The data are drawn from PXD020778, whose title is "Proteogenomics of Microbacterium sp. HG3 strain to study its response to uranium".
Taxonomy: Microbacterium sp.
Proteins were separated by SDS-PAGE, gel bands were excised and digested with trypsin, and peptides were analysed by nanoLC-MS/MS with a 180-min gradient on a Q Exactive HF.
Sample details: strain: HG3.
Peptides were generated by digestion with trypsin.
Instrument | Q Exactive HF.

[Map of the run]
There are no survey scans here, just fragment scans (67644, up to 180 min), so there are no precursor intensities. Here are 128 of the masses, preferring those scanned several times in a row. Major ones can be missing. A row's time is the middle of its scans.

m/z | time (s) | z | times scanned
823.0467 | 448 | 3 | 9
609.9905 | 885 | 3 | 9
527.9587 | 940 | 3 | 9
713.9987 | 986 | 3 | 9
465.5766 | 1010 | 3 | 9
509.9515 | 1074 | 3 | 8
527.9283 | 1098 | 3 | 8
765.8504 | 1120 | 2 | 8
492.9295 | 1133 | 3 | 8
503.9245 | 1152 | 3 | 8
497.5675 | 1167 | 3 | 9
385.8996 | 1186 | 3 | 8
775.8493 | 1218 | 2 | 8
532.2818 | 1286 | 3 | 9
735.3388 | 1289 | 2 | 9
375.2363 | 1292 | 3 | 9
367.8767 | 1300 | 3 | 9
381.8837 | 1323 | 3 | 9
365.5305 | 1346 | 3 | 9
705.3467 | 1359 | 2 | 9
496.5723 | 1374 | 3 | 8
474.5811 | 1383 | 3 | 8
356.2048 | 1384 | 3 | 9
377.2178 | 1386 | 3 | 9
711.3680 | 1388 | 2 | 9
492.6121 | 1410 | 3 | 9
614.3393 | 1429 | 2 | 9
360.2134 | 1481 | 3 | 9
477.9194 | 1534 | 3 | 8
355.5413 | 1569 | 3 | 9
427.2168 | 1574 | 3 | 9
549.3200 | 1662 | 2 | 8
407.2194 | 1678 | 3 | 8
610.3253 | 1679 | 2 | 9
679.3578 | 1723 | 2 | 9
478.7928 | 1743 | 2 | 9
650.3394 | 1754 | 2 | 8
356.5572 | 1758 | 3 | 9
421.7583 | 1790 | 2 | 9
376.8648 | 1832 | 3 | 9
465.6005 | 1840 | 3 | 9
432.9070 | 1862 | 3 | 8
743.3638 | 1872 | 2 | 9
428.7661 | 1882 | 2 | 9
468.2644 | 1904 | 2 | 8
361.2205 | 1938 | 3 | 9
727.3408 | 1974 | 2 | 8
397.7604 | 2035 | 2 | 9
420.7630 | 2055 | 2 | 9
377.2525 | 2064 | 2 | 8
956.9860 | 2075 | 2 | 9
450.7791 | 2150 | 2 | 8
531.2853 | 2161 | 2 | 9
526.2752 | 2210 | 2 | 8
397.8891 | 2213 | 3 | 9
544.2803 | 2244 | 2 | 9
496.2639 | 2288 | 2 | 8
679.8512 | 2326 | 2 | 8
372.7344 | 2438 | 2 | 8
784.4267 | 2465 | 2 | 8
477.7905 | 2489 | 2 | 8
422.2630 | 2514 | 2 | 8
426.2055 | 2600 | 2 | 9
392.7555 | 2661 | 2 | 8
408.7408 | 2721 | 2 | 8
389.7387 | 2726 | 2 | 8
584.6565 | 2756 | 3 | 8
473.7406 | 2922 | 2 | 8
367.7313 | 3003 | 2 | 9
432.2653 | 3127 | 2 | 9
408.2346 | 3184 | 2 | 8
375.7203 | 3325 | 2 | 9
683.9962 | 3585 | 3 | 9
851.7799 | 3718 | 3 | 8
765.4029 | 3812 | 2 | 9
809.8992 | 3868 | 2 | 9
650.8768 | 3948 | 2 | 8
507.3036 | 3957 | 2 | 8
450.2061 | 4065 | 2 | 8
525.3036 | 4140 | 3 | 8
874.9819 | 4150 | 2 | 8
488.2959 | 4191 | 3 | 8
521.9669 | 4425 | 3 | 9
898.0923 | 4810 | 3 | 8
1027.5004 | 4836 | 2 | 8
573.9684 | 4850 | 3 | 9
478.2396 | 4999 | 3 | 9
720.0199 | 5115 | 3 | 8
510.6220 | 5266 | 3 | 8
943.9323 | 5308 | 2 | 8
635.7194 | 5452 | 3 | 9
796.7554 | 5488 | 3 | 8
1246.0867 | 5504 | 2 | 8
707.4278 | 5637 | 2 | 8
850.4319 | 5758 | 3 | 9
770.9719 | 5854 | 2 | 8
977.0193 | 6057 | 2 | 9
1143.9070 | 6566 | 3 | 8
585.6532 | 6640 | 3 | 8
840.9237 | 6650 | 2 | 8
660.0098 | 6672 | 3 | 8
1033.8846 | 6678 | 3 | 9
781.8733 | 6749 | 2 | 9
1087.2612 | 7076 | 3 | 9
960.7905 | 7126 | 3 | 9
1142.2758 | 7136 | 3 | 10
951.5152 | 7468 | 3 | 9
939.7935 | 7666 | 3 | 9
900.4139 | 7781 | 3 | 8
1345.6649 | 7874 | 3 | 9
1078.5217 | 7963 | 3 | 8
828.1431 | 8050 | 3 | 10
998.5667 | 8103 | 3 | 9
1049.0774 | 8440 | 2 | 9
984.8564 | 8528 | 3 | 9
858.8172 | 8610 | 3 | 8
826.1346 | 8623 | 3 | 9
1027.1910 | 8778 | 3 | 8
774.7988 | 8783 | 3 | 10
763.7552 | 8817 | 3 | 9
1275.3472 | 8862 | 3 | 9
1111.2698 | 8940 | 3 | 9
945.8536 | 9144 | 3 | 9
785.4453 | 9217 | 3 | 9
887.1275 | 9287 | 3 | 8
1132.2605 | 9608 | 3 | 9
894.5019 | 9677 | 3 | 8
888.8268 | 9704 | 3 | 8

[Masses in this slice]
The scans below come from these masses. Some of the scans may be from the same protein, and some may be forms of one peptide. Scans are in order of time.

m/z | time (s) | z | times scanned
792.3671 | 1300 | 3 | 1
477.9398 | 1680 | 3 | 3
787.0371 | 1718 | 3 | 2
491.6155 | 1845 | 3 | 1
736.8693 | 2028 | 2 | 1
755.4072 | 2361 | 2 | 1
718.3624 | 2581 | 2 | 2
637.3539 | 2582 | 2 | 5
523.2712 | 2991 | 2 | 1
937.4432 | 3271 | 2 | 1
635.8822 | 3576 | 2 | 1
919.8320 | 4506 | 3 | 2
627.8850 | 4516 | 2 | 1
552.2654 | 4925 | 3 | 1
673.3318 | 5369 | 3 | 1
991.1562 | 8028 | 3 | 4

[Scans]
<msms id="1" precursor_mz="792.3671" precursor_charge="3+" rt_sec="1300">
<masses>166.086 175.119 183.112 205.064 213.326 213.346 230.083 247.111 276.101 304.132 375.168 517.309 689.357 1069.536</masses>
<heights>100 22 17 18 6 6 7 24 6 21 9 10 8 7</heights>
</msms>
Candidate: VM[+15.9949]GAADDAGSSLSGAGSHVGDVKDR - 90%
Peak annotations: 175.119 -> y1 | 183.112 -> b2-CH4SO | 247.111 -> b2 | 276.101 -> int(M[+15.9949]GA) | 304.132 -> b3 | 375.168 -> b4 | 517.309 -> y4 | 689.357 -> y6 | 1069.536 -> y10

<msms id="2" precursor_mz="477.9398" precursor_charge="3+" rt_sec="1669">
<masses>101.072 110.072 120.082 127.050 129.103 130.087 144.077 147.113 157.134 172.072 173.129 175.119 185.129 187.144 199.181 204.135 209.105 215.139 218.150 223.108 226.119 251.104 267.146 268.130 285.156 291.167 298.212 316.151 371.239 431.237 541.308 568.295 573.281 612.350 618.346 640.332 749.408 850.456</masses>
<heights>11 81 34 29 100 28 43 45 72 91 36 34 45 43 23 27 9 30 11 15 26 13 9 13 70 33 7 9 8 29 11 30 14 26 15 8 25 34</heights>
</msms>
Candidate: NGLIAITHAHLSGK - 99%
Peak annotations: 110.072 -> imm. H | 129.103 -> y1-H2O | 130.087 -> y1-NH3 | 144.077 -> a2 | 147.113 -> y1 | 157.134 -> int(IA-CO) | 172.072 -> b2 | 185.129 -> int(IA) | 187.144 -> int(IT-CO) | 204.135 -> y2 | 209.105 -> int(HA) | 215.139 -> int(IT) | 267.146 -> b3-H2O | 268.130 -> b3-NH3 | 285.156 -> b3 | 291.167 -> y3 | 298.212 -> int(LIA) | 541.308 -> y5 | 612.350 -> y6 | 749.408 -> y7 | 850.456 -> y8

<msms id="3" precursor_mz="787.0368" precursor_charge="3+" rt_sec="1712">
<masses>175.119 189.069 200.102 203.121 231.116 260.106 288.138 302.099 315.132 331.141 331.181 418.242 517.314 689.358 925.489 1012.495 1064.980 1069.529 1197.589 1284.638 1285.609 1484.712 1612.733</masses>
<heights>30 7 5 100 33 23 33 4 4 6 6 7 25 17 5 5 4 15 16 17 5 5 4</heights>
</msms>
Compared with scan 1, this peptide measures about 15.99 Da lighter. Recurring here: scan 1's y1, y4, y6 and y10. Moved by the same mass: that scan's b2 to 231.116, b3 to 288.138.
Candidate: VMGAADDAGSSLSGAGSHVGDVKDR - 90%
Peak annotations: 175.119 -> y1 | 189.069 -> int(MG) | 200.102 -> int(GAA) | 203.121 -> a2 | 231.116 -> b2 | 260.106 -> int(MGA) | 288.138 -> b3 | 302.099 -> int(ADD) | 315.132 -> int(GAAD) | 418.242 -> y3 | 517.314 -> y4 | 689.358 -> y6 | 925.489 -> y8 | 1064.980 -> y23(2+) | 1069.529 -> y10 | 1197.589 -> y12 | 1284.638 -> y13

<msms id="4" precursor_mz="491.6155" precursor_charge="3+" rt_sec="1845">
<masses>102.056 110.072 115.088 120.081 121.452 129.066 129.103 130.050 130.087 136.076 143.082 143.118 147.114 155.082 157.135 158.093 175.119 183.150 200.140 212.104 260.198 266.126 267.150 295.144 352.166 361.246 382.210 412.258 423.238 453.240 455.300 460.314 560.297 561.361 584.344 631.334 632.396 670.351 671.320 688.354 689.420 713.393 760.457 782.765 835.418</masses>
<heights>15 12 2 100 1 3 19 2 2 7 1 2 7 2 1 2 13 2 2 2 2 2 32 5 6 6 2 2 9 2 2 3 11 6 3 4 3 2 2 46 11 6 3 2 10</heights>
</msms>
Candidate: AKAALEEAGATVTLK - 99%
From: 50S ribosomal protein L7/L12 (rplL, A0ACD4B4M9, Microbacterium maritypicum)
Peak annotations: 102.056 -> imm. E | 129.103 -> y1-H2O | 130.087 -> y1-NH3 | 147.114 -> y1 | 200.140 -> b2 | 260.198 -> y2 | 361.246 -> y3 | 455.300 -> b5 | 460.314 -> y4 | 561.361 -> y5 | 584.344 -> b6 | 632.396 -> y6 | 689.420 -> y7 | 713.393 -> b7 | 760.457 -> y8
Looks chimeric with: FFGAHTFR, 2+, precursor 491.75. Ions: 175.119 -> y1 | 295.144 -> b2 | 352.166 -> b3 | 423.238 -> y3 | 560.297 -> y4 | 631.334 -> y5 | 688.354 -> y6 | 835.418 -> y7

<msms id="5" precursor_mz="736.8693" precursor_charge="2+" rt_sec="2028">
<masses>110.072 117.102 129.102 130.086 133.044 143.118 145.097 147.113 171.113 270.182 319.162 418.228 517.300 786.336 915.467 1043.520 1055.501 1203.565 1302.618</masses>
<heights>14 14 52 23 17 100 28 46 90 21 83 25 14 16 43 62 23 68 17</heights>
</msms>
Candidate: GIVC[+57.0215]GAHNFVVGDK - 99%
Peak annotations: 110.072 -> imm. H | 129.102 -> y1-H2O | 130.086 -> y1-NH3 | 133.044 -> imm. C(cam) | 143.118 -> a2 | 147.113 -> y1 | 171.113 -> b2 | 270.182 -> b3 | 319.162 -> y3 | 418.228 -> y4 | 517.300 -> y5 | 915.467 -> y8 | 1043.520 -> y10 | 1055.501 -> b10 | 1203.565 -> y11 | 1302.618 -> y12

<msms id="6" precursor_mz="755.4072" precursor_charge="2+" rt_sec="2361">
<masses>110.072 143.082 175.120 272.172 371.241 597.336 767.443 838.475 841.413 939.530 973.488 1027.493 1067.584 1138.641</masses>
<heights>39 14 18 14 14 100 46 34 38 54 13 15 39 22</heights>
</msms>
Candidate: AATQAQTAGLPEVPR - 99%
From: histidine kinase (F6W70_11285, A0AAD3ZY26, Microbacterium maritypicum)
Peak annotations: 143.082 -> b2 | 175.120 -> y1 | 272.172 -> y2 | 371.241 -> y3 | 597.336 -> y5 | 767.443 -> y7 | 838.475 -> y8 | 939.530 -> y9 | 1067.584 -> y10 | 1138.641 -> y11

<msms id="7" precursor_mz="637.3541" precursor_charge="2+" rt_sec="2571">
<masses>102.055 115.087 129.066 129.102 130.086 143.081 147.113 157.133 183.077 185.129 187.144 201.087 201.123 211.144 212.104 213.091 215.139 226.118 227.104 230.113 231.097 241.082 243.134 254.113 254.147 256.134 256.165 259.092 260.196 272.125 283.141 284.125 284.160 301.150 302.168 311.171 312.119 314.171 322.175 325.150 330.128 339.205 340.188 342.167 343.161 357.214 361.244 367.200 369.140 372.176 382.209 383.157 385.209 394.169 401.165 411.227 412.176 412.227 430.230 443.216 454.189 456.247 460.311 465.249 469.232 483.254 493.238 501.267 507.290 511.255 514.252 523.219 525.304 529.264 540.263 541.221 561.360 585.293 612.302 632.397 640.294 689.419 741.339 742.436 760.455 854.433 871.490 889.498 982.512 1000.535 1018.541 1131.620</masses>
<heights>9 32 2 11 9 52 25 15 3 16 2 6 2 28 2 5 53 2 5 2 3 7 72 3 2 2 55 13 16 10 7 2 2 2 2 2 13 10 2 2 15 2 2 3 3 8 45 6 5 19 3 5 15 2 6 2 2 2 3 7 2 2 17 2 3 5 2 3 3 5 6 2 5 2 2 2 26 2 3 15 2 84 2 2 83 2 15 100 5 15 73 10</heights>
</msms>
Compared with scan 4, this peptide measures about 199.13 Da lighter. The peaks in common include that scan's y1, y2, y3, y4, y5, y6, y7 and y8. Shifted by that mass: scan 4's b5 to 256.165 (b3 here), b6 to 385.209 (b4 here), b7 to 514.252 (b5 here).
Candidate: AALEEAGATVTLK - 99%
From: 50S ribosomal protein L7/L12 (rplL, A0ACD4B4M9, Microbacterium maritypicum)
Peak annotations: 102.055 -> imm. E | 115.087 -> a2 | 129.066 -> int(AG) | 129.102 -> y1-H2O | 130.086 -> y1-NH3 | 143.081 -> b2 | 147.113 -> y1 | 157.133 -> int(AL-CO) | 183.077 -> int(EA-H2O) | 185.129 -> int(AL) | 187.144 -> int(TL-CO) | 201.087 -> int(EA) | 201.123 -> int(TV) | 212.104 -> int(GAT-H2O) | 215.139 -> int(TL) | 230.113 -> int(GAT) | 231.097 -> int(EE-CO) | 241.082 -> int(EE-H2O) | 243.134 -> int(LE) | 256.165 -> b3 | 259.092 -> int(EE) | 260.196 -> y2 | 284.160 -> int(TVT-H2O) | 301.150 -> int(AGAT) | 302.168 -> int(TVT) | 312.119 -> int(EEA-H2O) | 314.171 -> int(ALE) | 330.128 -> int(EEA) | 357.214 -> a4 | 361.244 -> y3 | 367.200 -> b4-H2O | 372.176 -> int(LEE) | 385.209 -> b4 | 443.216 -> int(ALEE) | 460.311 -> y4 | 514.252 -> b5 | 561.360 -> y5 | 585.293 -> b6 | 632.397 -> y6 | 689.419 -> y7 | 760.455 -> y8 | 871.490 -> y9-H2O | 889.498 -> y9 | 1000.535 -> y10-H2O | 1018.541 -> y10 | 1131.620 -> y11

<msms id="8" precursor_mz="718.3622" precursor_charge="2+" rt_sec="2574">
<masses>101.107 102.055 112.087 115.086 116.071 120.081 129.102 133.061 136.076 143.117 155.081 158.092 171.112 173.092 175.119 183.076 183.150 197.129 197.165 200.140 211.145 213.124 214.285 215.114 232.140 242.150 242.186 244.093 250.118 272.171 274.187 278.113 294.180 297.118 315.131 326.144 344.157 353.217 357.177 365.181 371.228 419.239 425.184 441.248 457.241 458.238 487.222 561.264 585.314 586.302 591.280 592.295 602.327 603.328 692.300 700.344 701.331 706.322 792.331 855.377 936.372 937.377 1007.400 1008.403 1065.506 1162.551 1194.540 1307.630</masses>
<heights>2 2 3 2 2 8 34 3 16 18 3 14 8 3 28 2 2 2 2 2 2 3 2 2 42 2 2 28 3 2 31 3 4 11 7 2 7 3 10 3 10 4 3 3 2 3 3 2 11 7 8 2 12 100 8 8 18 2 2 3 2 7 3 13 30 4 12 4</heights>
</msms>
Candidate: KLEPLYMGDDVR - 90%
Peak annotations: 101.107 -> a1 | 102.055 -> imm. E | 112.087 -> imm. R-NH3 | 136.076 -> imm. Y | 158.092 -> y1-NH3 | 175.119 -> y1 | 242.186 -> b2 | 274.187 -> y2 | 353.217 -> b3-H2O | 371.228 -> b3 | 458.238 -> b8-NH3(2+) | 487.222 -> y4-NH3 | 561.264 -> y5 | 692.300 -> y6 | 855.377 -> y7 | 1065.506 -> y9 | 1162.551 -> b10 | 1194.540 -> y10 | 1307.630 -> y11

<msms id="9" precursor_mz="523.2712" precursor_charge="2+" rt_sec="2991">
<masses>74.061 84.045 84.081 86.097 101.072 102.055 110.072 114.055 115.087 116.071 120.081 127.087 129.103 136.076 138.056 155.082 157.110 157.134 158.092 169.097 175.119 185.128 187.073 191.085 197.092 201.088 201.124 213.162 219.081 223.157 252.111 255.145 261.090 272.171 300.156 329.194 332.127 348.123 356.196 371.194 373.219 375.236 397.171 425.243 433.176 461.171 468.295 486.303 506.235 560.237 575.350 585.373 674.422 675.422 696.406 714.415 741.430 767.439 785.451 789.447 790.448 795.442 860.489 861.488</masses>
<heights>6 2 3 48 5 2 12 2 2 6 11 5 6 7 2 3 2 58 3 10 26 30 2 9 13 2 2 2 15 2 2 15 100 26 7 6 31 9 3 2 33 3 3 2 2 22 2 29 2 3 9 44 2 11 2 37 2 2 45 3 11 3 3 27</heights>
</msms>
Candidate: [+42.0106]-AM[+15.9949]AEVLTPR - 99%
Peak annotations: 74.061 -> imm. T | 84.045 -> imm. E-H2O | 86.097 -> imm. L/I | 102.055 -> imm. E | 114.055 -> b1 | 157.110 -> y1-H2O | 158.092 -> y1-NH3 | 175.119 -> y1 | 191.085 -> int(M[+15.9949]A-CO) | 197.092 -> b2-CH4SO | 201.088 -> int(AE) | 213.162 -> int(VL) | 219.081 -> int(M[+15.9949]A) | 255.145 -> y2-NH3 | 261.090 -> b2 | 272.171 -> y2 | 300.156 -> int(AEV) | 332.127 -> b3 | 348.123 -> int(M[+15.9949]AE) | 356.196 -> y3-NH3 | 373.219 -> y3 | 397.171 -> b4-CH4SO | 433.176 -> a4 | 461.171 -> b4 | 468.295 -> y4-H2O | 486.303 -> y4 | 560.237 -> b5 | 585.373 -> y5 | 696.406 -> y6-H2O | 714.415 -> y6 | 767.439 -> y7-H2O | 785.451 -> y7
Looks chimeric with: ALADVSITVR, 2+, precursor 522.81. Ions: 185.128 -> b2 | 371.194 -> b4 | 375.236 -> y3 | 575.350 -> y5 | 674.422 -> y6 | 789.447 -> y7 | 860.489 -> y8

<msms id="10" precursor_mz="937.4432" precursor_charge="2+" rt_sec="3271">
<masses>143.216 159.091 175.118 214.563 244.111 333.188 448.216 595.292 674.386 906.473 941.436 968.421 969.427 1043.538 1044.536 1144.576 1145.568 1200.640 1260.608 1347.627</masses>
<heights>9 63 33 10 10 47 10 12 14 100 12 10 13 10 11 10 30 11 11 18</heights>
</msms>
Candidate: VGWNASDTHPLTFDSAR - 90%
Peak annotations: 159.091 -> imm. W | 175.118 -> y1 | 333.188 -> y3 | 448.216 -> y4 | 595.292 -> y5 | 906.473 -> y8 | 968.421 -> b9 | 1043.538 -> y9 | 1044.536 -> y9+i | 1144.576 -> y10

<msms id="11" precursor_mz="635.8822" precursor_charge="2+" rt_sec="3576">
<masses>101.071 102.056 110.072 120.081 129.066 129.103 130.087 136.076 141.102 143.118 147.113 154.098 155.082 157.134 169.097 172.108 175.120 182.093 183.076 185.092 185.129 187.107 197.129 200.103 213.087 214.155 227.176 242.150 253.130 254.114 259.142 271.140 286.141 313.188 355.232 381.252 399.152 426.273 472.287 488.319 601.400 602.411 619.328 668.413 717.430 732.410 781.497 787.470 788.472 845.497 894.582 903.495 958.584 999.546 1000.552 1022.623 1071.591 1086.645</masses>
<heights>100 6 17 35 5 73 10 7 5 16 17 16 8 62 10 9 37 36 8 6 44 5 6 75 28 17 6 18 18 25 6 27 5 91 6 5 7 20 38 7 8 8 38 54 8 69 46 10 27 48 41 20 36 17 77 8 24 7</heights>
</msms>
Candidate: IAQLIIM[+15.9949]PVTR - 99%
From: dUTP diphosphatase (dut, A0ACD4BAU4, Microbacterium maritypicum)
Peak annotations: 101.071 -> imm. Q | 157.134 -> a2 | 175.120 -> y1 | 185.129 -> b2 | 259.142 -> y2-NH3 | 313.188 -> b3 | 426.273 -> b4 | 472.287 -> y4 | 619.328 -> y5 | 668.413 -> y6-CH4SO | 732.410 -> y6 | 781.497 -> y7-CH4SO | 845.497 -> y7 | 894.582 -> y8-CH4SO | 958.584 -> y8 | 1086.645 -> y9
Looks chimeric with: QAAPDADILSIR, 2+, precursor 635.34. Ions: 200.103 -> b2 | 271.140 -> b3 | 488.319 -> y4 | 787.470 -> y7 | 999.546 -> y9

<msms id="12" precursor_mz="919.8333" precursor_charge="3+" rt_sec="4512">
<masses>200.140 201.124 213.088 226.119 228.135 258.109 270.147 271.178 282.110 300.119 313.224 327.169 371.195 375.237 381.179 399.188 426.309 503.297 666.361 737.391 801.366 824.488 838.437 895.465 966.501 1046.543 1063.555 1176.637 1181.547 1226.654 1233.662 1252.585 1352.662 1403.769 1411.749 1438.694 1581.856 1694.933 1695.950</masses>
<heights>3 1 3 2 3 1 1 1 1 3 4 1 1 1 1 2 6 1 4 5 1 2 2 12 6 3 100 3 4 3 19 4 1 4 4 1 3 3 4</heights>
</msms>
Candidate: LAKLPDSVTTAEGAGIGIPAGTAYQSLR - 99%
Peak annotations: 200.140 -> int(AK) | 201.124 -> int(VT) | 213.088 -> int(PD) | 226.119 -> int(PAG) | 228.135 -> int(GIG) | 258.109 -> int(AEG) | 271.178 -> y2-NH3 | 282.110 -> int(PDS-H2O) | 300.119 -> int(PDS) | 313.224 -> b3 | 327.169 -> int(PAGT) | 375.237 -> y3 | 399.188 -> int(PDSV) | 426.309 -> b4 | 503.297 -> y4 | 666.361 -> y5 | 737.391 -> y6 | 824.488 -> b8 | 838.437 -> y7 | 895.465 -> y8 | 966.501 -> y9 | 1046.543 -> y10-NH3 | 1063.555 -> y10 | 1176.637 -> y11 | 1226.654 -> b12 | 1233.662 -> y12 | 1403.769 -> y14 | 1411.749 -> b15 | 1581.856 -> b17 | 1694.933 -> b18 | 1695.950 -> b18+i

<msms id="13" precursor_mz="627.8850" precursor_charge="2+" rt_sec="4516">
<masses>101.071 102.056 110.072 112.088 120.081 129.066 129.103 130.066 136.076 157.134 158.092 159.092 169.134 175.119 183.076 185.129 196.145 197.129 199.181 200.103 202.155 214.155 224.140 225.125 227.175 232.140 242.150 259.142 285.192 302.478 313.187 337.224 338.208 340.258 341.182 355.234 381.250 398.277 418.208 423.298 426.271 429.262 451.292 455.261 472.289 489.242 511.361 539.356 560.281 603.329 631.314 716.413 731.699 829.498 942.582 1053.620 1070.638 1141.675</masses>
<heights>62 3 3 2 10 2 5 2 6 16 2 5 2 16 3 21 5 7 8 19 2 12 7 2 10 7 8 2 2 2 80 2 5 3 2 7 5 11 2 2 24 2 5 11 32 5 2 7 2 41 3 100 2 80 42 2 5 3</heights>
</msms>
Relative to scan 11, the neutral mass is about 15.99 Da lighter. Recurring here: scan 11's b2, b3, b4, y1 and y4. Shifted by that mass: that scan's y5 to 603.329, y6 to 716.413, y7 to 829.498, y8 to 942.582, y9 to 1070.638.
Candidate: IAQLIIMPVTR - 99%
From: dUTP diphosphatase (dut, A0ACD4BAU4, Microbacterium maritypicum)
Peak annotations: 101.071 -> imm. Q | 112.088 -> imm. R-NH3 | 157.134 -> a2 | 158.092 -> y1-NH3 | 169.134 -> int(PV-CO) | 175.119 -> y1 | 185.129 -> b2 | 197.129 -> int(PV) | 199.181 -> int(LI-CO) | 200.103 -> int(AQ) | 214.155 -> int(QL-CO) | 227.175 -> int(LI) | 242.150 -> int(QL) | 259.142 -> y2-NH3 | 285.192 -> a3 | 313.187 -> b3 | 340.258 -> int(LII) | 355.234 -> int(QLI) | 398.277 -> a4 | 426.271 -> b4 | 455.261 -> y4-NH3 | 472.289 -> y4 | 511.361 -> a5 | 539.356 -> b5 | 603.329 -> y5 | 716.413 -> y6 | 829.498 -> y7 | 942.582 -> y8 | 1053.620 -> y9-NH3 | 1070.638 -> y9 | 1141.675 -> y10

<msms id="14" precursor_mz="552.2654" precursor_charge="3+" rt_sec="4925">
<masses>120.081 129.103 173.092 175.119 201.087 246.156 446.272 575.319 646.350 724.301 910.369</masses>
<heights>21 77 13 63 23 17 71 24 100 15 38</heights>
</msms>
Candidate: DGWHDLEGVAETVAR - 99%
Peak annotations: 173.092 -> int(AE-CO) | 175.119 -> y1 | 201.087 -> int(AE) | 246.156 -> y2 | 446.272 -> y4 | 575.319 -> y5 | 646.350 -> y6 | 724.301 -> b6 | 910.369 -> b8

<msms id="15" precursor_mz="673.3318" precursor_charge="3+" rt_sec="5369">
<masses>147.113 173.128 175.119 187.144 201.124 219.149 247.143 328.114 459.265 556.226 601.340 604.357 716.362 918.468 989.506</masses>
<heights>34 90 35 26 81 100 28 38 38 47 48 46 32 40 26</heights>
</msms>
Candidate: VFPDDEVVQATTDAAAAAAR - 90%
Peak annotations: 175.119 -> y1 | 219.149 -> a2 | 247.143 -> b2 | 328.114 -> int(PDD) | 459.265 -> y5 | 556.226 -> int(PDDEV) | 601.340 -> y7 | 716.362 -> y8 | 918.468 -> y10 | 989.506 -> y11

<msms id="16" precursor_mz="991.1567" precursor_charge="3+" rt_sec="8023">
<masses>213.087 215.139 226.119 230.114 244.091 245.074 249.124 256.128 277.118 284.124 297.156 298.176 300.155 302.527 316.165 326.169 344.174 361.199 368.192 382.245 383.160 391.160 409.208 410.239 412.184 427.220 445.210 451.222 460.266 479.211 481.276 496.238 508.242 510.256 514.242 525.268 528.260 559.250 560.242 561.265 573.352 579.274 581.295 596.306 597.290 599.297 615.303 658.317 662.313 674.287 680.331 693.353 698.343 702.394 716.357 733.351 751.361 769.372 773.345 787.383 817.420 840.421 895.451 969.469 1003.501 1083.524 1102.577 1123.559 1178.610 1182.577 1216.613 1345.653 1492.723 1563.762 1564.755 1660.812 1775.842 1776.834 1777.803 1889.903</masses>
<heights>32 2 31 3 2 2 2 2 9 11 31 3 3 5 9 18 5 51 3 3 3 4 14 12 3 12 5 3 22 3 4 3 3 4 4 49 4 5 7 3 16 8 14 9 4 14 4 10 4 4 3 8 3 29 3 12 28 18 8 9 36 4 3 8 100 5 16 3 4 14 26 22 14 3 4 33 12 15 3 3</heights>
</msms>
Candidate: STPDLTTAPQAIDPAFENVWDELVWR - 99%
Peak annotations: 213.087 -> int(PD) | 215.139 -> int(LT) | 226.119 -> int(PQ) | 244.091 -> int(EN) | 249.124 -> int(FE-CO) | 277.118 -> int(FE) | 284.124 -> int(DPA) | 297.156 -> int(APQ) | 300.155 -> int(AID) | 316.165 -> int(PAF) | 326.169 -> int(PDL) | 344.174 -> y2-NH3 | 361.199 -> y2 | 368.192 -> int(APQA) | 383.160 -> b4-H2O | 391.160 -> int(FEN) | 410.239 -> int(PQAI) | 427.220 -> int(TPDL) | 445.210 -> int(PAFE) | 460.266 -> y3 | 496.238 -> b5-H2O | 525.268 -> int(PQAID) | 559.250 -> int(PAFEN) | 573.352 -> y4 | 597.290 -> b6-H2O | 615.303 -> b6 | 658.317 -> int(PAFENV) | 698.343 -> b7-H2O | 702.394 -> y5 | 769.372 -> b8-H2O | 787.383 -> b8 | 817.420 -> y6 | 1003.501 -> y7 | 1083.524 -> b11 | 1102.577 -> y8 | 1178.610 -> b12-H2O | 1216.613 -> y9 | 1345.653 -> y10 | 1492.723 -> y11 | 1563.762 -> y12 | 1564.755 -> y12+i | 1660.812 -> y13 | 1775.842 -> y14 | 1776.834 -> y14+i

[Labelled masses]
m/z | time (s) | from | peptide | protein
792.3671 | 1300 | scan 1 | VM[+15.9949]GAADDAGSSLSGAGSHVGDVKDR | -
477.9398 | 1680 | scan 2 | NGLIAITHAHLSGK | -
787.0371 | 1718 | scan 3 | VMGAADDAGSSLSGAGSHVGDVKDR | -
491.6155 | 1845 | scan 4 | AKAALEEAGATVTLK | rplL
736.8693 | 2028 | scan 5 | GIVC[+57.0215]GAHNFVVGDK | -
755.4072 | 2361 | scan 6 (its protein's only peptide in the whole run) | AATQAQTAGLPEVPR | histidine kinase (A0AAD3ZY26) (rests on one peptide)
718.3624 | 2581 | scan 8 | KLEPLYMGDDVR | -
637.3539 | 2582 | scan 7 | AALEEAGATVTLK | rplL
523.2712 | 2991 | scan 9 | [+42.0106]-AM[+15.9949]AEVLTPR | -
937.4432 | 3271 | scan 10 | VGWNASDTHPLTFDSAR | -
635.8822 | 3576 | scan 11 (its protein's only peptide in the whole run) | IAQLIIM[+15.9949]PVTR | dut (rests on one peptide)
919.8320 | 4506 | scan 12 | LAKLPDSVTTAEGAGIGIPAGTAYQSLR | -
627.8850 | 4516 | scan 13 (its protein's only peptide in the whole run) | IAQLIIMPVTR | dut (rests on one peptide)
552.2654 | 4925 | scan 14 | DGWHDLEGVAETVAR | -
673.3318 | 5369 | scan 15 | VFPDDEVVQATTDAAAAAAR | -
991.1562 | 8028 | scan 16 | STPDLTTAPQAIDPAFENVWDELVWR | -

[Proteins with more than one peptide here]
- Scans 4 and 7: 2 peptides of 50S ribosomal protein L7/L12 (rplL, A0ACD4B4M9, Microbacterium maritypicum). These scans cover residues 113-127 of its 127 residues.